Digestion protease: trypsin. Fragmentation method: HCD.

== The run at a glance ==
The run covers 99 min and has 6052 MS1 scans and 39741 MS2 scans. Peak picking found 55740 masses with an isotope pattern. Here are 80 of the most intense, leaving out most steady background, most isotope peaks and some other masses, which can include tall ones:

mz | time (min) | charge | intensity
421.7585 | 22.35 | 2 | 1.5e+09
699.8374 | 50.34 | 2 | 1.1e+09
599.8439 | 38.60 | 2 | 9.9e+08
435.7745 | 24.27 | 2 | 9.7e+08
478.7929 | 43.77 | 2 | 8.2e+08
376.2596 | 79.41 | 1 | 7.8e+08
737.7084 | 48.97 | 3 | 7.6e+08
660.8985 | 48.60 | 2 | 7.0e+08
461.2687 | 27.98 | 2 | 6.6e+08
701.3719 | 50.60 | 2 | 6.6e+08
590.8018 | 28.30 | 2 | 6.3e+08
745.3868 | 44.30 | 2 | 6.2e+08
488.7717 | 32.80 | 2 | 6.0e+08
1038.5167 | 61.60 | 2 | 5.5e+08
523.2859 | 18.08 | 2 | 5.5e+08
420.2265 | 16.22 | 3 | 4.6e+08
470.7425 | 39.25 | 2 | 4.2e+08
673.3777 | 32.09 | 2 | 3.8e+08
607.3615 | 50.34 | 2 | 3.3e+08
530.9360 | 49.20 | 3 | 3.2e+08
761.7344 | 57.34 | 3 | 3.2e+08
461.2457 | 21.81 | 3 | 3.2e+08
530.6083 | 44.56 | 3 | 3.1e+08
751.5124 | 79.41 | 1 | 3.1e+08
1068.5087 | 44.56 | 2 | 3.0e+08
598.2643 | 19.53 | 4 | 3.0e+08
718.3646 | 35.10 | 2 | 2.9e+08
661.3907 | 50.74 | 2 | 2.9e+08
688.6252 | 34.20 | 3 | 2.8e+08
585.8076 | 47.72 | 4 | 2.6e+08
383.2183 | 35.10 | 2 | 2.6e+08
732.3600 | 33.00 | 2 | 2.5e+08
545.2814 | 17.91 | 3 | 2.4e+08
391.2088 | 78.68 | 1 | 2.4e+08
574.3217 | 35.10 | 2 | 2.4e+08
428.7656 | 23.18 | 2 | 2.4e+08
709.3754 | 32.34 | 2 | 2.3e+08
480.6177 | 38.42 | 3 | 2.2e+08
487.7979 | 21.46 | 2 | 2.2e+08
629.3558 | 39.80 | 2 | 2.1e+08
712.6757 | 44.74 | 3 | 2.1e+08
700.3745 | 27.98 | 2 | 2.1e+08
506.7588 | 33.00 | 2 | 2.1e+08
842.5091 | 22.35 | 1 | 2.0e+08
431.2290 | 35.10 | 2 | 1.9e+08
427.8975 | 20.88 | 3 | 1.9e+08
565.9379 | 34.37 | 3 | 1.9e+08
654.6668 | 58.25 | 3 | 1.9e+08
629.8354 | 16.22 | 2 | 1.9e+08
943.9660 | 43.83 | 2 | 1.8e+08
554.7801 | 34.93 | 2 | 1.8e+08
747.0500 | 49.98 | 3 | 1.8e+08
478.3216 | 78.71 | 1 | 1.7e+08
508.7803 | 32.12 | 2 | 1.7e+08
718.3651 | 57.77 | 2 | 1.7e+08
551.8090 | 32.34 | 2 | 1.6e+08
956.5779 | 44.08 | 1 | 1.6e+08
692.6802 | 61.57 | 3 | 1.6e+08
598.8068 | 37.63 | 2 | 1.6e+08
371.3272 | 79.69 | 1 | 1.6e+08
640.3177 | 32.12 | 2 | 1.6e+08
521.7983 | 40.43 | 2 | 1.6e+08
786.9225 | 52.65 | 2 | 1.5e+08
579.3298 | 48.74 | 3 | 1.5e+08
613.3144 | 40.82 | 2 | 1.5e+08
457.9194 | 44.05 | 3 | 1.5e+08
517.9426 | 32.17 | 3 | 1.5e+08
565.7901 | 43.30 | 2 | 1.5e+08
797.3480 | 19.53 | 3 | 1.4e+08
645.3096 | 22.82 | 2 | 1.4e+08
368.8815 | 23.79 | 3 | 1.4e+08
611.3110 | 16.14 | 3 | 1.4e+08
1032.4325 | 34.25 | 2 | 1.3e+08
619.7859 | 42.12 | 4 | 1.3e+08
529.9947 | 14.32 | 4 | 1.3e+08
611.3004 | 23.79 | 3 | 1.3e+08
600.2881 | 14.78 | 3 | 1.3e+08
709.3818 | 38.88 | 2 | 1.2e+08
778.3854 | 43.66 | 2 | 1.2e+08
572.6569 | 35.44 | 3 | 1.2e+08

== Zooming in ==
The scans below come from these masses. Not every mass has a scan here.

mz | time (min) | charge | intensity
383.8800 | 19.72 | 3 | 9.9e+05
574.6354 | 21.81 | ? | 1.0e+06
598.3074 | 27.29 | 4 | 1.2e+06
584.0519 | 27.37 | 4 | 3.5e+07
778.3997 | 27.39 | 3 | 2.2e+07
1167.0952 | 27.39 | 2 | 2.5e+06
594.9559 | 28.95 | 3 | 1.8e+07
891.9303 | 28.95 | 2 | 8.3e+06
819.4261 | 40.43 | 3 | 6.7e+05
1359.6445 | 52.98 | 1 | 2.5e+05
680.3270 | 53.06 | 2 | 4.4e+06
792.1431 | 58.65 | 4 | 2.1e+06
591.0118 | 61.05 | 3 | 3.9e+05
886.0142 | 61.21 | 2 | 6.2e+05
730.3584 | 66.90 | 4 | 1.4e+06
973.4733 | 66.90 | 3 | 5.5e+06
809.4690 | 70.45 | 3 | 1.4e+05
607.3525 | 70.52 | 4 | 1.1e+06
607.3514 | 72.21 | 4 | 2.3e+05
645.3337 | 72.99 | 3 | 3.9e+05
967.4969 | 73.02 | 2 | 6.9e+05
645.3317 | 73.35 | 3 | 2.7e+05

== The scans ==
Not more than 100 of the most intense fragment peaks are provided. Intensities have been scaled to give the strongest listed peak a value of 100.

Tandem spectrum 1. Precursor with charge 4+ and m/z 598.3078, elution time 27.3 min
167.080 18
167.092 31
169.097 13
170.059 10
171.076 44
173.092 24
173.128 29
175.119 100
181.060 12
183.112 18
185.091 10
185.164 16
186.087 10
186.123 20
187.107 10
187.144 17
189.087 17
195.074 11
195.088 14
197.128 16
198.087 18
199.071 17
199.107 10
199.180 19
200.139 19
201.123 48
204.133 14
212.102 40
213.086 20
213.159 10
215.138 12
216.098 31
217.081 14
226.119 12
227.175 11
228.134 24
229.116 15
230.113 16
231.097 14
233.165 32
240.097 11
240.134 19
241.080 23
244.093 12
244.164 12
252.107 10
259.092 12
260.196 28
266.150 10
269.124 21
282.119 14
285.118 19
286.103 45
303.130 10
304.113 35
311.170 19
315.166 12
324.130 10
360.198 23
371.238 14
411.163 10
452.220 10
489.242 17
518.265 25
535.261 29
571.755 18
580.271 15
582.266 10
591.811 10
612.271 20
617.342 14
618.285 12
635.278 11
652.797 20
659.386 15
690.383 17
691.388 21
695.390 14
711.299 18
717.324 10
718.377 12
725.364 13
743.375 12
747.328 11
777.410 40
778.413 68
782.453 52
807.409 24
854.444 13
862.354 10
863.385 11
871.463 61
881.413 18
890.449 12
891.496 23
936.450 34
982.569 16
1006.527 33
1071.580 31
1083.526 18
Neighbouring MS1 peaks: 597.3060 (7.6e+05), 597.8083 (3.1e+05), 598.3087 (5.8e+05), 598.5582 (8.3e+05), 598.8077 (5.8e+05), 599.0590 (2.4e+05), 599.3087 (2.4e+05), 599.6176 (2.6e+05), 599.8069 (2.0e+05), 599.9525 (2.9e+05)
Marked peaks: 260.20 y2; 659.39 y5; 871.46 y7; 1071.58 y9; 230.11 b2; 582.27 b5; 711.30 b6; 881.41 b8; 854.44 y7-NH3; 591.81 y10-NH3^2+; 212.10 b2-H2O
Candidate sequences:
  (cam)-ATQSHELGPNVQSLPDRNEIK, possible

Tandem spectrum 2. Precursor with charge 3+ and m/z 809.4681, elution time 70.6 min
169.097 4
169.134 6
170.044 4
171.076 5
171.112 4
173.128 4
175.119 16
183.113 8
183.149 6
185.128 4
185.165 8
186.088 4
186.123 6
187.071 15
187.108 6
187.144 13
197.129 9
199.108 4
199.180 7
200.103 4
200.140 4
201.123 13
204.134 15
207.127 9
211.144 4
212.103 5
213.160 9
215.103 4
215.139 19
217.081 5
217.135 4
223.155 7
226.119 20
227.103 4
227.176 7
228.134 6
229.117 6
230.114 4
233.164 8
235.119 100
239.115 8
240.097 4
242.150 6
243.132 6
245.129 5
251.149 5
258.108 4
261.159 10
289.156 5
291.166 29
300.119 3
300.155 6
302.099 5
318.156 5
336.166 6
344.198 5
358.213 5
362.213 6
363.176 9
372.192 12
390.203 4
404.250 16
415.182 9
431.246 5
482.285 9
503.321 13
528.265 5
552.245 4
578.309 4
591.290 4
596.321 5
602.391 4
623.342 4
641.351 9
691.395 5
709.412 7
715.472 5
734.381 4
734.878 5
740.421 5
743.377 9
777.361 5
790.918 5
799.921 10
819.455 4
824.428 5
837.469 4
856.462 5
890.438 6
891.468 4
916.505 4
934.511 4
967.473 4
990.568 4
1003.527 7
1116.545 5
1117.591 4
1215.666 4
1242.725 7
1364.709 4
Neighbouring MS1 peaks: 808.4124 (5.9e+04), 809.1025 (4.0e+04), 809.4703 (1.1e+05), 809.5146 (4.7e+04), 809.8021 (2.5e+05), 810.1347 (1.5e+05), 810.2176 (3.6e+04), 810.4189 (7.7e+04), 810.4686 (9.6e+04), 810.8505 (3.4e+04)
Marked peaks: 204.13 y2; 291.17 y3; 404.25 y4; 503.32 y5; 602.39 y6; 715.47 y7; 1242.73 y12; 235.12 b2; 336.17 b3; 596.32 b5; 934.51 b8; 743.38 b13^2+; 799.92 b14^2+; 856.46 b15^2+; 186.12 y2-H2O; 187.11 y2-NH3; 318.16 b3-H2O; 578.31 b5-H2O; 691.40 b6-H2O; 916.51 b8-H2O; 790.92 b14-H2O^2+; 207.13 a2; 300.16 IDA internal; 302.10 DAD internal; 358.21 FLP internal; 363.18 PQH internal; 415.18 IDAD internal; 591.29 PQHID internal
Candidate sequences:
  PHTIFLPQHIDADLILVVLSGK, confident

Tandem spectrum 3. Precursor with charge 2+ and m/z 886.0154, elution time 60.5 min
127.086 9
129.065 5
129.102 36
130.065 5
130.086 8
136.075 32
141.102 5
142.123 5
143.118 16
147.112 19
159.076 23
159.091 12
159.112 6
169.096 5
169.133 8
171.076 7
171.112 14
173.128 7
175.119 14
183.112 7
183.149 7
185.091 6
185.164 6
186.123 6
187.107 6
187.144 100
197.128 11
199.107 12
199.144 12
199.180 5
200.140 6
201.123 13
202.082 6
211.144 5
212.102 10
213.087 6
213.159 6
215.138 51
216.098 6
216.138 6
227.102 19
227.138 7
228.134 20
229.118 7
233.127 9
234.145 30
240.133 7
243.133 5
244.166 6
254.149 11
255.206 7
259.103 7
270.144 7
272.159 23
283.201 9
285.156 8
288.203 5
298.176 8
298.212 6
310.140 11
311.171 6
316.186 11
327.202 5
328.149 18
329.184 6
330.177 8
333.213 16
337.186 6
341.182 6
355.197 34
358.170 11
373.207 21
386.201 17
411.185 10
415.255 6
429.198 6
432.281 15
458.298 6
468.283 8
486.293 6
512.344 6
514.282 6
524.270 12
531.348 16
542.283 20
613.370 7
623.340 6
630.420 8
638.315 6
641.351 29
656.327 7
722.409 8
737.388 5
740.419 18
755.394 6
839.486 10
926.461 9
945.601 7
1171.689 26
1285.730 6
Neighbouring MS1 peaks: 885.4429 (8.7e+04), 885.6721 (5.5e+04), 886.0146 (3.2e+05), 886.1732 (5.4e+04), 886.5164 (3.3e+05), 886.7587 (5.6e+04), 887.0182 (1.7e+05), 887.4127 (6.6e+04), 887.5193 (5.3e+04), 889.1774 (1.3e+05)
Marked peaks: 147.11 y1; 234.15 y2; 333.21 y3; 432.28 y4; 531.35 y5; 630.42 y6; 945.60 y9; 1171.69 y11; 1285.73 y12; 215.14 b2; 316.19 b3; 373.21 b4; 486.29 b5; 129.10 y1-H2O; 130.09 y1-NH3; 415.26 y4-NH3; 197.13 b2-H2O; 298.18 b3-H2O; 355.20 b4-H2O; 468.28 b5-H2O; 187.14 a2; 458.30 a5; 254.15 ITG-H2O internal; 272.16 ITG internal; 285.16 GLN internal; 298.21 VVV internal; 310.14 PET-H2O internal; 328.15 PET internal; 386.20 TGLN internal; 429.20 PETT internal; 542.28 PETTL internal; 641.35 PETTLV internal
Candidate sequences:
  TITGLNPETTLVVVVSK, confident

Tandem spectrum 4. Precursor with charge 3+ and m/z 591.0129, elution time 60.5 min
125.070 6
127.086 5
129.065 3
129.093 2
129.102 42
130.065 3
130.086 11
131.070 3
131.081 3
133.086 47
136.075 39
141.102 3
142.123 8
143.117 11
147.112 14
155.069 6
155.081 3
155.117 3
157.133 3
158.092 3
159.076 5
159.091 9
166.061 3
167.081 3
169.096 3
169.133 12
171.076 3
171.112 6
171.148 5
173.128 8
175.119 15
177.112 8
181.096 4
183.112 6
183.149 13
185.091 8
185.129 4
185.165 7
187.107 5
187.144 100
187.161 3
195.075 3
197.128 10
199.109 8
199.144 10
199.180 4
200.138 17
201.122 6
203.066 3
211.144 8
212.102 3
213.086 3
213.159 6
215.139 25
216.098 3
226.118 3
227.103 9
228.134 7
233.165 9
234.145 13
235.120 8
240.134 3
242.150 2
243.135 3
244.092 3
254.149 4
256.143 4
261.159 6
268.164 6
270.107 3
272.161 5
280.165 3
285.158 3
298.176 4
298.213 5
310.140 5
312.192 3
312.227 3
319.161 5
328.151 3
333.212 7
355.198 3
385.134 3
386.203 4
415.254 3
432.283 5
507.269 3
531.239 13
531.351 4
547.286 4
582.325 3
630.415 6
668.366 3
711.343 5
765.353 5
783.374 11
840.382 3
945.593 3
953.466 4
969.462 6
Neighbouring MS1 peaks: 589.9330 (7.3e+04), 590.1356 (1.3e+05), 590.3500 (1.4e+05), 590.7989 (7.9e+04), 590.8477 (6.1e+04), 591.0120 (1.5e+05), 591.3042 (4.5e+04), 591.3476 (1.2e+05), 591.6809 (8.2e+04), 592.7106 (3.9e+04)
Same neutral mass as scan 3, at another charge and at about the same time. Recurring here: scan 3's b2, y1, y2, y3, y4, y5, y6 and y9.
Marked peaks: 147.11 y1; 234.15 y2; 333.21 y3; 432.28 y4; 531.35 y5; 630.42 y6; 945.59 y9; 215.14 b2; 129.10 y1-H2O; 130.09 y1-NH3; 415.25 y4-NH3; 197.13 b2-H2O; 298.18 b3-H2O; 355.20 b4-H2O; 582.33 b6-H2O; 187.14 a2; 254.15 ITG-H2O internal; 272.16 ITG internal; 285.16 GLN internal; 298.21 VVV internal; 310.14 PET-H2O internal; 312.23 LVV internal; 328.15 PET internal; 386.20 TGLN internal
Candidate sequences:
  TITGLNPETTLVVVVSK, confident

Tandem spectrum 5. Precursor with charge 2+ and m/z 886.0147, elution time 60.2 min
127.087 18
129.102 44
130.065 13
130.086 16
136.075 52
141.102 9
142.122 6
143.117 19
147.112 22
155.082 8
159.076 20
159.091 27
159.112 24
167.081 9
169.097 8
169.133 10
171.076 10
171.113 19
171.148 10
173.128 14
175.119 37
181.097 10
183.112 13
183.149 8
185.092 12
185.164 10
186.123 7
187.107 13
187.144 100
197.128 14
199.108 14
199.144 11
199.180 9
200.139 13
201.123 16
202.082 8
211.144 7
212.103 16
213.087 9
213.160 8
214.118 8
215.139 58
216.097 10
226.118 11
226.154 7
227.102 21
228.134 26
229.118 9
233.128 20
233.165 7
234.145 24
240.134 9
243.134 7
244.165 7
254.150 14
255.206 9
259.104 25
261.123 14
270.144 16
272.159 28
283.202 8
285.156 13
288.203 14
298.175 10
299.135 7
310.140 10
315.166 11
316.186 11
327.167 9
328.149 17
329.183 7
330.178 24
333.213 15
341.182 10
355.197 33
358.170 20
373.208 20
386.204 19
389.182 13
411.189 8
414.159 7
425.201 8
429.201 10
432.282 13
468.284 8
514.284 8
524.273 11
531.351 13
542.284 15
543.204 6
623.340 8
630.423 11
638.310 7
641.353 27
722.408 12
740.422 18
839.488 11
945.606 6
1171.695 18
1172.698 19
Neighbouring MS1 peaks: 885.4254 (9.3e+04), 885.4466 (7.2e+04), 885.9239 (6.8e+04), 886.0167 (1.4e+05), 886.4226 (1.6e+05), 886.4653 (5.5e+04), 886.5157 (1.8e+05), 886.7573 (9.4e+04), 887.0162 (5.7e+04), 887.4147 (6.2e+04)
The same precursor as scan 3 and at about the same time. Shared peaks include scan 3's y1, y2, y3, y4, y5, y6, y9 and y11.
Marked peaks: 147.11 y1; 234.15 y2; 333.21 y3; 432.28 y4; 531.35 y5; 630.42 y6; 945.61 y9; 1171.70 y11; 215.14 b2; 316.19 b3; 373.21 b4; 129.10 y1-H2O; 130.09 y1-NH3; 197.13 b2-H2O; 298.18 b3-H2O; 355.20 b4-H2O; 468.28 b5-H2O; 187.14 a2; 254.15 ITG-H2O internal; 272.16 ITG internal; 285.16 GLN internal; 310.14 PET-H2O internal; 328.15 PET internal; 386.20 TGLN internal; 429.20 PETT internal; 542.28 PETTL internal; 641.35 PETTLV internal; 1172.70 y11 M+1
Candidate sequences:
  TITGLNPETTLVVVVSK, confident

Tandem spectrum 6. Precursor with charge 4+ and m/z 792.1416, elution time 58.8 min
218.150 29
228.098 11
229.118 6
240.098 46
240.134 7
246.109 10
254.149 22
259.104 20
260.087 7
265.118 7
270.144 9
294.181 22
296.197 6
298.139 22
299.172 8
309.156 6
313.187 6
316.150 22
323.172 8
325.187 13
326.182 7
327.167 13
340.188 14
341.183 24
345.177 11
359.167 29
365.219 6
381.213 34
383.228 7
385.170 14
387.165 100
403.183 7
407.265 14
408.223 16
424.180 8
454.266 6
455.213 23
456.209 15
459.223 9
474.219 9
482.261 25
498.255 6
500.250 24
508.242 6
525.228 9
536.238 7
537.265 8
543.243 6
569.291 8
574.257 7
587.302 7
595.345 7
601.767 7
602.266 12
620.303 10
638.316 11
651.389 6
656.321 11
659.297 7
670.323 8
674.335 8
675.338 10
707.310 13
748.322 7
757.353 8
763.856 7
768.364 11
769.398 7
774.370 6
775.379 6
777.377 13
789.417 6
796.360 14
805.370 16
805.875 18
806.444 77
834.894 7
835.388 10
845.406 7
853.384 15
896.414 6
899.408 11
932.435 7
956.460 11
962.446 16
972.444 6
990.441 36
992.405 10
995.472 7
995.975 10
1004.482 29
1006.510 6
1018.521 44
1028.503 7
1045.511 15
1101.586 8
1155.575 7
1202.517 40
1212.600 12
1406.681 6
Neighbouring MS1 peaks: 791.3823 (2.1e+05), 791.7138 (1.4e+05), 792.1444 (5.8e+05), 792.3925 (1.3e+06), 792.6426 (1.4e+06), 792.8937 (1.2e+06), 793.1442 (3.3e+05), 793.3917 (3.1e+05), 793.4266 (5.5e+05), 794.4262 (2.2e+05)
Marked peaks: 218.15 y2; 381.21 y3; 482.26 y4; 595.35 y5; 806.44 y7; 1018.52 y9; 1155.58 y10; 1212.60 y11; 675.34 y12^2+; 1406.68 y13; 777.38 y14^2+; 834.89 y15^2+; 899.41 y16^2+; 1004.48 y18^2+; 587.30 b6; 674.34 b7; 1045.51 b11; 789.42 y7-NH3; 995.47 y18-H2O^2+; 995.98 y18-NH3^2+; 254.15 b3-H2O; 341.18 b4-H2O; 454.27 b5-H2O; 569.29 b6-H2O; 656.32 b7-H2O; 228.10 SAS-H2O internal; 246.11 SAS internal; 259.10 SNG internal; 298.14 SLD-H2O internal; 316.15 SLD internal; 325.19 PNL internal; 340.19 PLE internal; 403.18 SLDS internal; 424.18 PDPN internal; 455.21 PLED internal; 537.27 PDPNL internal; 638.32 PDPNLT internal
Candidate sequences:
  LSASLDSISNGIPLEDFGHGHPDPNLTYAK, confident

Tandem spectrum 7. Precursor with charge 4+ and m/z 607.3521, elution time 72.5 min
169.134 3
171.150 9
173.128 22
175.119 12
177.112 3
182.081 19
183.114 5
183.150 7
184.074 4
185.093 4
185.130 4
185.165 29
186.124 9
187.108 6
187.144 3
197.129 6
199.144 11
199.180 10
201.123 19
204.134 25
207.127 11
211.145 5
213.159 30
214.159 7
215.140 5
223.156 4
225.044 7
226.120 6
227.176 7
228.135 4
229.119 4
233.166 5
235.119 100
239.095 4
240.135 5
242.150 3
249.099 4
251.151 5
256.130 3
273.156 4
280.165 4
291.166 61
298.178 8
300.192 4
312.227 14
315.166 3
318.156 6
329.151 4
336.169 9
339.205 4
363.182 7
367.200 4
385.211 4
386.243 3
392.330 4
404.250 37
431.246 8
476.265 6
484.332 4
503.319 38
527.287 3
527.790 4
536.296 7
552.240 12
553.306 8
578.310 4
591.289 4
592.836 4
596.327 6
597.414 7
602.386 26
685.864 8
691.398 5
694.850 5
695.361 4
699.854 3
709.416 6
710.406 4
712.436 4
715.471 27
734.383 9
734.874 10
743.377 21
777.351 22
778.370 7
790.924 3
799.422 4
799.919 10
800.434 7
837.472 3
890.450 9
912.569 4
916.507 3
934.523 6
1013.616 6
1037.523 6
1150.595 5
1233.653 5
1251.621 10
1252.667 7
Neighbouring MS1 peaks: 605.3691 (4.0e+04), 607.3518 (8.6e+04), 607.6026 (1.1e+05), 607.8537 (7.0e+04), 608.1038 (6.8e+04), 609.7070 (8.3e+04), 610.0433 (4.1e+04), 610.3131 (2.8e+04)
Same neutral mass as scan 2, in a different charge state, but 2 min later. Shared peaks include scan 2's b13^2+, b14^2+, y2, y3, y4, y5, y6 and y7.
Marked peaks: 204.13 y2; 291.17 y3; 404.25 y4; 503.32 y5; 602.39 y6; 715.47 y7; 235.12 b2; 336.17 b3; 934.52 b8; 536.30 b9^2+; 592.84 b10^2+; 685.86 b12^2+; 743.38 b13^2+; 799.92 b14^2+; 186.12 y2-H2O; 187.11 y2-NH3; 273.16 y3-H2O; 386.24 y4-H2O; 318.16 b3-H2O; 578.31 b5-H2O; 691.40 b6-H2O; 916.51 b8-H2O; 527.29 b9-H2O^2+; 207.13 a2; 171.15 VV-CO internal; 173.13 LS-CO internal; 183.11 LS-H2O internal; 183.15 LP-CO internal; 185.17 LV-CO internal; 187.14 TI-CO internal; 197.13 TI-H2O internal; 199.14 VV internal; 199.18 LI-CO internal; 201.12 LS internal; 211.15 LP internal; 213.16 LV internal; 215.14 TI internal; 223.16 HI-CO internal; 226.12 PQ internal; 227.18 LI internal; 229.12 ID internal; 251.15 HI internal; 300.19 VLS internal; 312.23 LVV internal; 339.21 LPQ internal; 476.27 LPQH internal; 591.29 PQHID internal; 527.79 b9-H2O^2+ M+1
Candidate sequences:
  PHTIFLPQHIDADLILVVLSGK, confident

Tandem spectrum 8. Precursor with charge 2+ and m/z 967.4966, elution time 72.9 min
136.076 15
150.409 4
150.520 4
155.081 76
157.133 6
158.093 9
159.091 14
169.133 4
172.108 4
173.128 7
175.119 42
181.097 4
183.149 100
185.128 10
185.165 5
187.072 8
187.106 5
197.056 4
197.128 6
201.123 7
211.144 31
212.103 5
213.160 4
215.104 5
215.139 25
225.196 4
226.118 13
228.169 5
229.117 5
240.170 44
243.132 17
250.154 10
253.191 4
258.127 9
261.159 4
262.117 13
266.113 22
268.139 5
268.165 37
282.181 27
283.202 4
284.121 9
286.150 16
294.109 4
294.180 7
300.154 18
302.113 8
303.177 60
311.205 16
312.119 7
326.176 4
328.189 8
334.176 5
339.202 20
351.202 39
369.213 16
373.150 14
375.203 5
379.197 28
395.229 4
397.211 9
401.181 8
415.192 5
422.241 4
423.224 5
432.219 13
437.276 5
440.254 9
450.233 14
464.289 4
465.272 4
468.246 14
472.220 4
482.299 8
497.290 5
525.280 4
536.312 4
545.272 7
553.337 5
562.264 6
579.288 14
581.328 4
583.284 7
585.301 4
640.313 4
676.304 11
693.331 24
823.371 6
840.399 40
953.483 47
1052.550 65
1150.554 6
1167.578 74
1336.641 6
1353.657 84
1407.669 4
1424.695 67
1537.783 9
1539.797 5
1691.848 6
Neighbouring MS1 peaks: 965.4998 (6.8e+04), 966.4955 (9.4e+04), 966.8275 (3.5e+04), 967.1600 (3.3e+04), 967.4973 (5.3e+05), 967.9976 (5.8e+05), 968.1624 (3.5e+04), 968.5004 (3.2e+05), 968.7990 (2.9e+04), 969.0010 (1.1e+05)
Marked peaks: 175.12 y1; 303.18 y2; 432.22 y3; 579.29 y4; 693.33 y5; 840.40 y6; 953.48 y7; 1052.55 y8; 1167.58 y9; 1353.66 y10; 1424.70 y11; 1537.78 y12; 1691.85 y14; 243.13 b2; 300.15 b3; 397.21 b4; 581.33 b6; 158.09 y1-NH3; 286.15 y2-NH3; 415.19 y3-NH3; 562.26 y4-NH3; 676.30 y5-NH3; 823.37 y6-NH3; 1150.55 y9-NH3; 1336.64 y10-NH3; 1407.67 y11-NH3; 379.20 b4-H2O; 215.14 a2; 369.21 a4; 553.34 a6; 155.08 GP internal; 157.13 IA-CO internal; 183.15 PI-CO internal; 185.13 IA internal; 185.17 VL-CO internal; 187.07 EG internal; 187.11 DV-CO internal; 211.14 PI internal; 213.16 VL internal; 215.10 DV internal; 261.16 LF internal; 262.12 FN internal; 266.11 EGP-H2O internal; 268.17 GPI internal; 282.18 PIA internal; 284.12 EGP internal; 302.11 WD internal; 328.19 DVL internal; 339.20 GPIA internal; 373.15 AWD internal; 375.20 LFN internal; 401.18 WDV internal; 472.22 AWDV internal; 583.28 PIAWD internal; 159.09 immonium W
Candidate sequences:
  LEGPIAWDVLFNFEQR, confident

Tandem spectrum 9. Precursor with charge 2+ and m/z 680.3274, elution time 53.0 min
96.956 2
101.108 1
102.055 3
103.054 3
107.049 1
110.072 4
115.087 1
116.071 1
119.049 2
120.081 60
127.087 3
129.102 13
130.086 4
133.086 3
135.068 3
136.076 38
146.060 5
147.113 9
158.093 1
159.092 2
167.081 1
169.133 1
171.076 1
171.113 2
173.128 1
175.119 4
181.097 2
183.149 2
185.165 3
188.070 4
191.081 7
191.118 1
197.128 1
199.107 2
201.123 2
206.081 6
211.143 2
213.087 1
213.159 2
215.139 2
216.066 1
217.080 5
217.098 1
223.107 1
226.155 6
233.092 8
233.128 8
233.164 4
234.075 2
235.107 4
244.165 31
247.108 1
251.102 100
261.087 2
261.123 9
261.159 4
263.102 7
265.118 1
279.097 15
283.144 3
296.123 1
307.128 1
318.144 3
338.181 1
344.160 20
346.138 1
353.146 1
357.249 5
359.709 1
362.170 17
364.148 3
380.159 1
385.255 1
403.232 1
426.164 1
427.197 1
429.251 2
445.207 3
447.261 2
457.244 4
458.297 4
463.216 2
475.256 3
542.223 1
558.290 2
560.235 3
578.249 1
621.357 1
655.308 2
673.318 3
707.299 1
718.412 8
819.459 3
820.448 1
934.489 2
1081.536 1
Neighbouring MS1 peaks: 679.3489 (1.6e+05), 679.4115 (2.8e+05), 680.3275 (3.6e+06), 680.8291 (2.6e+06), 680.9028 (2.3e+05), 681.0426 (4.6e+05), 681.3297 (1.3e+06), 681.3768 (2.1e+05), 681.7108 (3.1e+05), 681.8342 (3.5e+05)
Marked peaks: 147.11 y1; 244.17 y2; 357.25 y3; 458.30 y4; 621.36 y5; 718.41 y6; 359.71 y6^2+; 819.46 y7; 934.49 y8; 279.10 b2; 426.16 b3; 129.10 y1-H2O; 130.09 y1-NH3; 226.16 y2-H2O; 261.09 b2-H2O; 251.10 a2; 171.11 TP-CO internal; 181.10 TP-H2O internal; 183.15 LP-CO internal; 197.13 TL-H2O internal; 199.11 TP internal; 211.14 LP internal; 215.14 TL internal; 217.08 DT internal; 233.13 PY-CO internal; 235.11 FD-CO internal; 247.11 YT-H2O internal; 261.12 PY internal; 263.10 FD internal; 265.12 YT internal; 344.16 TPY-H2O internal; 346.14 FDT-H2O internal; 362.17 TPY internal; 364.15 FDT internal; 463.22 TPYT internal; 475.26 PYTL internal; 101.11 immonium K; 120.08 immonium F; 136.08 immonium Y
Candidate sequences:
  DYFDTPYTLPK, confident

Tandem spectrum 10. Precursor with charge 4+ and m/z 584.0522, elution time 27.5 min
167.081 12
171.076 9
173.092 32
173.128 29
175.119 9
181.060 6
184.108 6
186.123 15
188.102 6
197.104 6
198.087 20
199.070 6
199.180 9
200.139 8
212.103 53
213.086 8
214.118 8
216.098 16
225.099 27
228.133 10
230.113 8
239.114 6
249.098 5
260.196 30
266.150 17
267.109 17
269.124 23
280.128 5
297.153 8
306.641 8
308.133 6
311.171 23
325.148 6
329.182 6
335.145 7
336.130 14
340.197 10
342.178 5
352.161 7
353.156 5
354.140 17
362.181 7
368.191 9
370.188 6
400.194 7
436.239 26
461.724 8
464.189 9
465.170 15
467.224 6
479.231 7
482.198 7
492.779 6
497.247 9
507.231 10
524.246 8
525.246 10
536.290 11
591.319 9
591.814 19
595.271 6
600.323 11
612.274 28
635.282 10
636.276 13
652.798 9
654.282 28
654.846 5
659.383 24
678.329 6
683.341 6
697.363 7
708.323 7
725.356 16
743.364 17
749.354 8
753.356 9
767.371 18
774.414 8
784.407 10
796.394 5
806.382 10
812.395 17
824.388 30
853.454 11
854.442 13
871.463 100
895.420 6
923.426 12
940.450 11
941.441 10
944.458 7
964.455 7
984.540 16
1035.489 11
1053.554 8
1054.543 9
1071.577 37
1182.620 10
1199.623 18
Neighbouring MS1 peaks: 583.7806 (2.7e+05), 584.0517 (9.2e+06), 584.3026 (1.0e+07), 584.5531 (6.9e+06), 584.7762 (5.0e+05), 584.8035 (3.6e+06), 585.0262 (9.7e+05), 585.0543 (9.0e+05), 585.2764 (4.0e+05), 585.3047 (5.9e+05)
Marked peaks: 260.20 y2; 659.38 y5; 774.41 y6; 871.46 y7; 436.24 y7^2+; 984.54 y8; 492.78 y8^2+; 1071.58 y9; 536.29 y9^2+; 1199.62 y10; 600.32 y10^2+; 173.09 b2; 525.25 b5; 654.28 b6; 767.37 b7; 824.39 b8; 1035.49 b10; 853.45 y7-H2O; 854.44 y7-NH3; 1053.55 y9-H2O; 1054.54 y9-NH3; 1182.62 y10-NH3; 591.32 y10-H2O^2+; 591.81 y10-NH3^2+; 507.23 b5-H2O; 636.28 b6-H2O; 749.35 b7-H2O; 806.38 b8-H2O; 964.46 b18-NH3^2+; 497.25 a5; 796.39 a8; 184.11 PN-CO internal; 186.12 NV-CO internal; 188.10 QS-CO internal; 197.10 SH-CO internal; 198.09 QS-H2O internal; 200.14 VQ-CO internal; 212.10 PN internal; 213.09 PD internal; 214.12 NV internal; 216.10 QS internal; 225.10 SH internal; 228.13 VQ internal; 230.11 TQ internal; 239.11 HE-CO internal; 249.10 HE-H2O internal; 267.11 HE internal; 269.12 GPN internal; 311.17 PNV internal; 329.18 QSL internal; 335.15 QSH-H2O internal; 336.13 SHE-H2O internal; 342.18 NVQ internal; 353.16 QSH internal; 354.14 SHE internal; 368.19 GPNV internal; 400.19 RNE internal; 467.22 SHEL internal; 482.20 QSHE internal; 612.27 PDRNE internal; 725.36 PDRNEI internal
Candidate sequences:
  ATQSHELGPNVQSLPDRNEIK, confident

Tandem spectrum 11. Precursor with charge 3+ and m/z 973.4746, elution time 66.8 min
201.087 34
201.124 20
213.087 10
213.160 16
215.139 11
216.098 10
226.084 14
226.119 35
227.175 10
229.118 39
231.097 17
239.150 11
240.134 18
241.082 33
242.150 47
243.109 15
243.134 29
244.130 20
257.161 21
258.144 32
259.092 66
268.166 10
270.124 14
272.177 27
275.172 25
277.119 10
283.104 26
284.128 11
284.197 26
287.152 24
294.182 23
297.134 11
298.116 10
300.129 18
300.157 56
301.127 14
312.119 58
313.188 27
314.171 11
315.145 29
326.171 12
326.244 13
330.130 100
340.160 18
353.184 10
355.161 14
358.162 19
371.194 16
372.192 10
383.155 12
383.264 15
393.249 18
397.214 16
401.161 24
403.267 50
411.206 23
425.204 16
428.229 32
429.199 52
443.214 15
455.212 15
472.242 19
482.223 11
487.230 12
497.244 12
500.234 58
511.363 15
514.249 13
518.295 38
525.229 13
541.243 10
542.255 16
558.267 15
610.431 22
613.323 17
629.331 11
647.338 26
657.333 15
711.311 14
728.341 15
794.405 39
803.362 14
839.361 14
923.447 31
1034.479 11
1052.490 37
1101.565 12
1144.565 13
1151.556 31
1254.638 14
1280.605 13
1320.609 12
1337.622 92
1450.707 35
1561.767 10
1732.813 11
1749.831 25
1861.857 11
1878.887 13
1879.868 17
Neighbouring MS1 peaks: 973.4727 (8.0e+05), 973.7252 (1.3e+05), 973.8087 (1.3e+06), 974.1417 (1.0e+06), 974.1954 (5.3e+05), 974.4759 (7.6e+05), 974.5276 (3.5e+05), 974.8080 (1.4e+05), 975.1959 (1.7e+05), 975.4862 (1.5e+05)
Marked peaks: 275.17 y2; 403.27 y3; 518.30 y4; 647.34 y5; 794.41 y6; 923.45 y7; 1052.49 y8; 1151.56 y9; 1280.61 y10; 1337.62 y11; 1450.71 y12; 1749.83 y15; 1878.89 y16; 300.16 b3; 429.20 b4; 500.23 b5; 613.32 b6; 257.16 y2-H2O; 258.14 y2-NH3; 629.33 y5-H2O; 1034.48 y8-H2O; 1320.61 y11-NH3; 1732.81 y15-NH3; 1861.86 y16-NH3; 482.22 b5-H2O; 472.24 a5; 300.13 GNQ internal; 312.12 EEA-H2O internal; 313.19 AIQ internal; 314.17 EAI internal; 330.13 EEA internal; 358.16 VEE internal; 428.23 IQW internal; 443.21 EEAI internal
Candidate sequences:
  AVEEAIQWLEGNQLGEVEEFEDKQK, confident

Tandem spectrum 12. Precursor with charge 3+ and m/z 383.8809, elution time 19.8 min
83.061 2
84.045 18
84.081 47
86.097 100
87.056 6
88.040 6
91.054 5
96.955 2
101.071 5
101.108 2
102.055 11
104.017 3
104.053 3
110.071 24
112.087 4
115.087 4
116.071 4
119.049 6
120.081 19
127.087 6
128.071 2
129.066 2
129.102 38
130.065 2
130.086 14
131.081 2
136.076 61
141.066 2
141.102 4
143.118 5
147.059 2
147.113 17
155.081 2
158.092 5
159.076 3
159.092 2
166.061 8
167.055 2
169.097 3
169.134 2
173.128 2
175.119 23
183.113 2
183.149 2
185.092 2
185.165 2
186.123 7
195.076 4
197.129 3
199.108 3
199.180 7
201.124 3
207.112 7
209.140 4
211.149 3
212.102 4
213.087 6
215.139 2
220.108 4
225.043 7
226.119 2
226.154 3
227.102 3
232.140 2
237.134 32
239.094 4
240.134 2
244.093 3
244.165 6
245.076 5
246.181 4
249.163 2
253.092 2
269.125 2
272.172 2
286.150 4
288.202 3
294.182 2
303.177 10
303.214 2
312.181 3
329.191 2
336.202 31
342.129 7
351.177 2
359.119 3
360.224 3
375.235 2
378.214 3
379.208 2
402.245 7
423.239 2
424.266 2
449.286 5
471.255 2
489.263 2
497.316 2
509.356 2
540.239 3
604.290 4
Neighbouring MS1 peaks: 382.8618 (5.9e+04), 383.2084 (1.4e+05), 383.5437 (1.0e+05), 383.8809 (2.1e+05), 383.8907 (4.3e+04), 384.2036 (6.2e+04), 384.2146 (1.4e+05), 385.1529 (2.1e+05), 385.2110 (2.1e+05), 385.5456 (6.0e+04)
Marked peaks: 147.11 y1; 246.18 y2; 360.22 y3; 489.26 y4; 604.29 y5; 351.18 y6^2+; 237.13 b2; 336.20 b3; 449.29 b4; 129.10 y1-H2O; 130.09 y1-NH3; 471.26 y4-H2O; 209.14 a2; 342.13 PDE internal; 359.12 DEN internal; 84.05 immonium E-H2O; 84.08 immonium K-NH3; 86.10 immonium L/I; 87.06 immonium N; 88.04 immonium D; 101.11 immonium K; 102.06 immonium E; 110.07 immonium H
Candidate sequences:
  VHVLPDENVK, confident

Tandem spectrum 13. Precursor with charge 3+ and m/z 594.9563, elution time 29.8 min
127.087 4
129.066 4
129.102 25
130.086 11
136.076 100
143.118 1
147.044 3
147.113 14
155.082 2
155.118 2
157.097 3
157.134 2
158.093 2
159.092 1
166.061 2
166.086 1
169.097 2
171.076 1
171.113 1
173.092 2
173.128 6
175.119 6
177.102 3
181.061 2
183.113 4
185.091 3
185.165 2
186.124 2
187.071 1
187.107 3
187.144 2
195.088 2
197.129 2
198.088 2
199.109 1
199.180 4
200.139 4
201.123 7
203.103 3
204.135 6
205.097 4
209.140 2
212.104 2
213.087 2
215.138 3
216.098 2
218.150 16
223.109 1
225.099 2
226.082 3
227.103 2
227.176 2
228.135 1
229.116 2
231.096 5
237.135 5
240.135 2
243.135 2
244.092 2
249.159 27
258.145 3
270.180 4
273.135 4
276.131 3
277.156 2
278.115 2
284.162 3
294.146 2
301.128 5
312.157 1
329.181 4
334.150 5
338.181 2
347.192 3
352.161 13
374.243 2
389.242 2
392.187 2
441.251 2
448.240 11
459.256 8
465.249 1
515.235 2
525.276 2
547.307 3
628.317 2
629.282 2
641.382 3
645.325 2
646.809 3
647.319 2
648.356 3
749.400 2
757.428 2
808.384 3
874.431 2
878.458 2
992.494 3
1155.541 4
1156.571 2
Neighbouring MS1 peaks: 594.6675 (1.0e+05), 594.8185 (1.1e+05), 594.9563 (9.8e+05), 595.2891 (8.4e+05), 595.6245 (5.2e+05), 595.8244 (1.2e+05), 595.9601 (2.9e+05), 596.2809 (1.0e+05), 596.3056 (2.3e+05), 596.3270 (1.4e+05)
Marked peaks: 147.11 y1; 218.15 y2; 347.19 y3; 448.24 y4; 547.31 y5; 648.36 y6; 749.40 y7; 878.46 y8; 992.49 y9; 1155.54 y10; 646.81 y11^2+; 277.16 b2; 392.19 b3; 628.32 b5; 129.10 y1-H2O; 130.09 y1-NH3; 200.14 y2-H2O; 201.12 y2-NH3; 329.18 y3-H2O; 249.16 a2; 185.09 TT-H2O internal; 203.10 TT internal; 209.14 VH-CO internal; 213.09 ET-H2O internal; 216.10 NE-CO internal; 226.08 NE-H2O internal; 229.12 ID internal; 231.10 ET internal; 237.14 VH internal; 244.09 NE internal; 273.14 HY-CO internal; 278.12 YN internal; 301.13 HY internal; 352.16 DVH internal; 465.25 IDVH internal; 136.08 immonium Y
Candidate sequences:
  YIDVHYNETTVTEAK, confident

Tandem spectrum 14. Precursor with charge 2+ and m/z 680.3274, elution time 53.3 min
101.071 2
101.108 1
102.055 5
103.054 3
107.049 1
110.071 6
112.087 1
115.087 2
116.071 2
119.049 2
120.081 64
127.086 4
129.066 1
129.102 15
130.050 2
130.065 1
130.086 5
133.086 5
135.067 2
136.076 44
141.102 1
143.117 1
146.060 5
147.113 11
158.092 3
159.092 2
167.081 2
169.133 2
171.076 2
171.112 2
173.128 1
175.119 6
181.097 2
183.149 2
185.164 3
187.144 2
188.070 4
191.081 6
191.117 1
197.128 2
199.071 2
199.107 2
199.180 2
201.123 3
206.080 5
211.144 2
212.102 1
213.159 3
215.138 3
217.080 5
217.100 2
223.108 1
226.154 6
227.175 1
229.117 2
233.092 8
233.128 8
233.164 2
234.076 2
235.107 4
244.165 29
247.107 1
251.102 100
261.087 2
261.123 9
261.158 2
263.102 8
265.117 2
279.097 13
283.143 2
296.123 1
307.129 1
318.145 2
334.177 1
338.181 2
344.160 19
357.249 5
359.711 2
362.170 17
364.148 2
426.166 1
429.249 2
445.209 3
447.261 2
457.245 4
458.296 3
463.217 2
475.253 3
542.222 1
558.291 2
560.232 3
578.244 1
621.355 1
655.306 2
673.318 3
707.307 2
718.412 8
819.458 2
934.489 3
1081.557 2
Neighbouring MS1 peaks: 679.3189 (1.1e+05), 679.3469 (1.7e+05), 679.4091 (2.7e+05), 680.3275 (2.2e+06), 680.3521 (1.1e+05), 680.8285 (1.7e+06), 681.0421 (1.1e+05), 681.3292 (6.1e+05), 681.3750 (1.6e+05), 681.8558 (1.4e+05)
Same precursor as scan 9 and at about the same time. Shared peaks include that scan's y2, y3, y4, y5, y6, y6^2+, y7 and y8.
Marked peaks: 147.11 y1; 244.17 y2; 357.25 y3; 458.30 y4; 621.36 y5; 718.41 y6; 359.71 y6^2+; 819.46 y7; 934.49 y8; 1081.56 y9; 279.10 b2; 426.17 b3; 129.10 y1-H2O; 130.09 y1-NH3; 226.15 y2-H2O; 261.09 b2-H2O; 251.10 a2; 171.11 TP-CO internal; 181.10 TP-H2O internal; 183.15 LP-CO internal; 187.14 TL-CO internal; 197.13 TL-H2O internal; 199.07 DT-H2O internal; 199.11 TP internal; 211.14 LP internal; 215.14 TL internal; 217.08 DT internal; 233.13 PY-CO internal; 235.11 FD-CO internal; 247.11 YT-H2O internal; 261.12 PY internal; 263.10 FD internal; 265.12 YT internal; 344.16 TPY-H2O internal; 362.17 TPY internal; 364.15 FDT internal; 463.22 TPYT internal; 475.25 PYTL internal; 101.11 immonium K; 120.08 immonium F; 136.08 immonium Y
Candidate sequences:
  DYFDTPYTLPK, confident

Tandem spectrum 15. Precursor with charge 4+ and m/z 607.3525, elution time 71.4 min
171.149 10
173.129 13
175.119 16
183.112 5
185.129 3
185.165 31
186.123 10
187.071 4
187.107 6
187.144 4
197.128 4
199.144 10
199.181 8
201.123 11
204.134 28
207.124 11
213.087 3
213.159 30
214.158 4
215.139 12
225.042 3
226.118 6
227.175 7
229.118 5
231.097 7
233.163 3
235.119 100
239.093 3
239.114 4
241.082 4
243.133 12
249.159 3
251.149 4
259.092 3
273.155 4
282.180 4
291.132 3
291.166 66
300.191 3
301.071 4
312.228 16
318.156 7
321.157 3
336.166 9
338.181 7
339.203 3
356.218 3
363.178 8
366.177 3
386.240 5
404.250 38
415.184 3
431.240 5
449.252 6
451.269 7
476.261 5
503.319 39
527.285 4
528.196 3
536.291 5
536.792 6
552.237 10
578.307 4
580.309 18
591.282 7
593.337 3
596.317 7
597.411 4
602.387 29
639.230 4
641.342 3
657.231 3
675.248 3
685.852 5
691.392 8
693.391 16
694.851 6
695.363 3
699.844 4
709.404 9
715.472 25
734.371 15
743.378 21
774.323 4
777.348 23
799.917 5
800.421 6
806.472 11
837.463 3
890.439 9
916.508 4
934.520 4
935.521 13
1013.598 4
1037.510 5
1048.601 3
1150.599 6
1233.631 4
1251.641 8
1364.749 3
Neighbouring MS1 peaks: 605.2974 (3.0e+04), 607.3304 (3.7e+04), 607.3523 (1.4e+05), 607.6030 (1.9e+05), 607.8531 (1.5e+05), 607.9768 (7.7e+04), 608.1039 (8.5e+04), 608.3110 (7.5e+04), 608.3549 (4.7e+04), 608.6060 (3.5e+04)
Same neutral mass as scan 2, in a different charge state. Shared peaks include that scan's b13^2+, b14^2+, y2, y3, y4, y5, y6 and y7.
Marked peaks: 204.13 y2; 291.17 y3; 404.25 y4; 503.32 y5; 602.39 y6; 715.47 y7; 235.12 b2; 336.17 b3; 449.25 b4; 596.32 b5; 709.40 b6; 934.52 b8; 536.29 b9^2+; 743.38 b13^2+; 799.92 b14^2+; 186.12 y2-H2O; 187.11 y2-NH3; 273.16 y3-H2O; 386.24 y4-H2O; 318.16 b3-H2O; 431.24 b4-H2O; 578.31 b5-H2O; 691.39 b6-H2O; 916.51 b8-H2O; 527.29 b9-H2O^2+; 641.34 b11-H2O^2+; 734.37 b13-H2O^2+; 207.12 a2; 171.15 VV-CO internal; 173.13 LS-CO internal; 183.11 LS-H2O internal; 185.17 LV-CO internal; 187.07 DA internal; 187.14 TI-CO internal; 197.13 TI-H2O internal; 199.14 VV internal; 199.18 LI-CO internal; 201.12 LS internal; 213.16 LV internal; 215.14 TI internal; 226.12 PQ internal; 227.18 LI internal; 229.12 ID internal; 239.11 HT internal; 251.15 HI internal; 282.18 VLS-H2O internal; 300.19 VLS internal; 312.23 LVV internal; 339.20 LPQ internal; 363.18 PQH internal; 366.18 HID internal; 415.18 IDAD internal; 476.26 LPQH internal; 536.79 b9^2+ M+1; 800.42 b14^2+ M+1
Candidate sequences:
  PHTIFLPQHIDADLILVVLSGK, confident

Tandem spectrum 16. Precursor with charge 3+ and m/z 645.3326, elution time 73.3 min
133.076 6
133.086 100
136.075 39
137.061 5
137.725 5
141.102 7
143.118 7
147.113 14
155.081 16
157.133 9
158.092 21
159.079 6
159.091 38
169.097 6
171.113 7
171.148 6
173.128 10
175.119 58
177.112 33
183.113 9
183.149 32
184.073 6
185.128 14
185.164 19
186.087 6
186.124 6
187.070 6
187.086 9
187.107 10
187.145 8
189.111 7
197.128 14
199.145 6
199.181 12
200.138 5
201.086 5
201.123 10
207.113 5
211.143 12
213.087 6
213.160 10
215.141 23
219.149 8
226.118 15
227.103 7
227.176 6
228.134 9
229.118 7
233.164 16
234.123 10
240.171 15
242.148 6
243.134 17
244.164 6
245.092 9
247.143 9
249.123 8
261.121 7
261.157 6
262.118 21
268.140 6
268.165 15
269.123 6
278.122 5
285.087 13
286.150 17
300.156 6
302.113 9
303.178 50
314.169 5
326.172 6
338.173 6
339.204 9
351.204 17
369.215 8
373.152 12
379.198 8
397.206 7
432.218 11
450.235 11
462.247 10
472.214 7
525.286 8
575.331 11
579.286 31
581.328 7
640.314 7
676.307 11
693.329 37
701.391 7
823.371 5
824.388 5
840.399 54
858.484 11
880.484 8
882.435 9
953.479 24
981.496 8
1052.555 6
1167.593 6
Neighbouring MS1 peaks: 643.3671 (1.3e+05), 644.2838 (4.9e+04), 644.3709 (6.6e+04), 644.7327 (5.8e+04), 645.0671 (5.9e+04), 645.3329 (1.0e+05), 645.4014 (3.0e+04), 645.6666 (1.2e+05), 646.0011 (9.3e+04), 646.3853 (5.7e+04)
Same neutral mass as scan 8, in a different charge state and at about the same time. Recurring here: scan 8's y2, y3, y4, y5, y6, y7, y8 and y9.
Marked peaks: 175.12 y1; 303.18 y2; 432.22 y3; 579.29 y4; 693.33 y5; 840.40 y6; 953.48 y7; 1052.56 y8; 1167.59 y9; 243.13 b2; 300.16 b3; 397.21 b4; 581.33 b6; 882.44 b8; 981.50 b9; 158.09 y1-NH3; 286.15 y2-NH3; 676.31 y5-NH3; 823.37 y6-NH3; 379.20 b4-H2O; 215.14 a2; 369.22 a4; 268.17 GPI internal; 339.20 GPIA internal; 373.15 AWD internal; 159.09 immonium W
Candidate sequences:
  LEGPIAWDVLFNFEQR, confident

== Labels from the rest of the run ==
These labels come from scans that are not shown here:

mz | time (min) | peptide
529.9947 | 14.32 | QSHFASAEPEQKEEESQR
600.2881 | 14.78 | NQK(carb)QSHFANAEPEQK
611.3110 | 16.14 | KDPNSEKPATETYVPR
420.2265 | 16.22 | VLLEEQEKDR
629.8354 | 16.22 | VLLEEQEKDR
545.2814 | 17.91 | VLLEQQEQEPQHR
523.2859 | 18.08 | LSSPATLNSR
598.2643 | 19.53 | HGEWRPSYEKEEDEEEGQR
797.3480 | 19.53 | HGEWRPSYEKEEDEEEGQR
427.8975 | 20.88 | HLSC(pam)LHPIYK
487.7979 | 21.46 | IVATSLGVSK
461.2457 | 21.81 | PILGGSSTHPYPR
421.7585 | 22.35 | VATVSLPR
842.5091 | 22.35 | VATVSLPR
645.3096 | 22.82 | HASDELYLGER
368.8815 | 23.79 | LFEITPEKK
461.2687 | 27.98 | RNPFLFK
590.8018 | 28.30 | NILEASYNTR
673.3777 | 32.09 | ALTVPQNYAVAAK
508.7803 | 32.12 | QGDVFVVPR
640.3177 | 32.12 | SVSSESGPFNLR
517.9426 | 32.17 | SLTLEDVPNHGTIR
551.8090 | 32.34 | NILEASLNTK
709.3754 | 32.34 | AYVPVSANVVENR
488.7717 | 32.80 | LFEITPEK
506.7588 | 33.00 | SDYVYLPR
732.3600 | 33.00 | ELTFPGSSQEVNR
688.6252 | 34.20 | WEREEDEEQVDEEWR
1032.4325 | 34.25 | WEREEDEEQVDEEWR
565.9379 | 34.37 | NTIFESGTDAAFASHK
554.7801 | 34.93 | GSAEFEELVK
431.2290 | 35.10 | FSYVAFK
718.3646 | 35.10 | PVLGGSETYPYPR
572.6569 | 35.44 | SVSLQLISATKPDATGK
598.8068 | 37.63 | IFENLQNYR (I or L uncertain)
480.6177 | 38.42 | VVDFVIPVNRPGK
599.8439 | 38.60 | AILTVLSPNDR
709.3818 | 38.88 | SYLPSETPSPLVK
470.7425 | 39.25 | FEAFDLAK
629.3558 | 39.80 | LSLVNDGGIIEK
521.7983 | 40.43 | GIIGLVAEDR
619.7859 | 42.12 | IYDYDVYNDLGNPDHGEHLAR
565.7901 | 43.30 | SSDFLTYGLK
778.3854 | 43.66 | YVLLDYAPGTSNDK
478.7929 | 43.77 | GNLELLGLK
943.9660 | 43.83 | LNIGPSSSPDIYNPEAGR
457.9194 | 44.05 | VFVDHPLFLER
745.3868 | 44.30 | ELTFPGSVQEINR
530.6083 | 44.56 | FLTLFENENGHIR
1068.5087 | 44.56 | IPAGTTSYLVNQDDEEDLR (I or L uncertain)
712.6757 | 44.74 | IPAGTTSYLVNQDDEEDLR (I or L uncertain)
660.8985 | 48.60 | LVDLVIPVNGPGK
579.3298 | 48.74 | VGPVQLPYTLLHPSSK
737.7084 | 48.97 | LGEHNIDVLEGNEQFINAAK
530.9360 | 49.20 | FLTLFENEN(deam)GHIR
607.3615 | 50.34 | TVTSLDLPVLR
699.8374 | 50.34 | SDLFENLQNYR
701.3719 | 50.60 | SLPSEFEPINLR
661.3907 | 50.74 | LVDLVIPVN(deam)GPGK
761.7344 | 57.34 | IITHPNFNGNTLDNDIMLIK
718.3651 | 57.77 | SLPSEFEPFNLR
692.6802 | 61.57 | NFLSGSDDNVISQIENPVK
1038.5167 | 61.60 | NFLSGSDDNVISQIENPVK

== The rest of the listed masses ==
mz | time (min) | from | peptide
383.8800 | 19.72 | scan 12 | VHVLPDENVK
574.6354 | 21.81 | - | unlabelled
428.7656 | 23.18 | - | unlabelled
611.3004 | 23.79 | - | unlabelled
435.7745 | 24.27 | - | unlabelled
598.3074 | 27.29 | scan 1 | (cam)-ATQSHELGPNVQSLPDRNEIK (only a guess)
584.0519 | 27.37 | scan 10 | ATQSHELGPNVQSLPDRNEIK
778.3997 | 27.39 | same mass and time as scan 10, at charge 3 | ATQSHELGPNVQSLPDRNEIK
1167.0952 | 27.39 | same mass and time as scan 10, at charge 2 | ATQSHELGPNVQSLPDRNEIK
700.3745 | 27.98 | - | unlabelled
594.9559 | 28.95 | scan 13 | YIDVHYNETTVTEAK
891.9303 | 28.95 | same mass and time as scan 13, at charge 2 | YIDVHYNETTVTEAK
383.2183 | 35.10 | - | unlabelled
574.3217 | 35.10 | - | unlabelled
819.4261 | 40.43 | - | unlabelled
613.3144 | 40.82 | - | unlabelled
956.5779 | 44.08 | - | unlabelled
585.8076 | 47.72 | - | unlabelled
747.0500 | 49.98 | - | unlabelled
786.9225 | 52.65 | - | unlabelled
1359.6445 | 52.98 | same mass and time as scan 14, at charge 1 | DYFDTPYTLPK
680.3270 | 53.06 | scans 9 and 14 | DYFDTPYTLPK
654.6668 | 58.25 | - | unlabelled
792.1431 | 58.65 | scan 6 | LSASLDSISNGIPLEDFGHGHPDPNLTYAK
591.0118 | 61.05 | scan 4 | TITGLNPETTLVVVVSK
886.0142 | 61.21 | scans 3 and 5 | TITGLNPETTLVVVVSK
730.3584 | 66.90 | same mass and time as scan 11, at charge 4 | AVEEAIQWLEGNQLGEVEEFEDKQK
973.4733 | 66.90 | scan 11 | AVEEAIQWLEGNQLGEVEEFEDKQK
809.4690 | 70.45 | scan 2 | PHTIFLPQHIDADLILVVLSGK
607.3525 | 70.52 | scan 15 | PHTIFLPQHIDADLILVVLSGK
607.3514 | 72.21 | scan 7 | PHTIFLPQHIDADLILVVLSGK
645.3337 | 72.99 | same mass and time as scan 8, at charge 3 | LEGPIAWDVLFNFEQR
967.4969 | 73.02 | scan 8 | LEGPIAWDVLFNFEQR
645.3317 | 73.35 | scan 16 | LEGPIAWDVLFNFEQR
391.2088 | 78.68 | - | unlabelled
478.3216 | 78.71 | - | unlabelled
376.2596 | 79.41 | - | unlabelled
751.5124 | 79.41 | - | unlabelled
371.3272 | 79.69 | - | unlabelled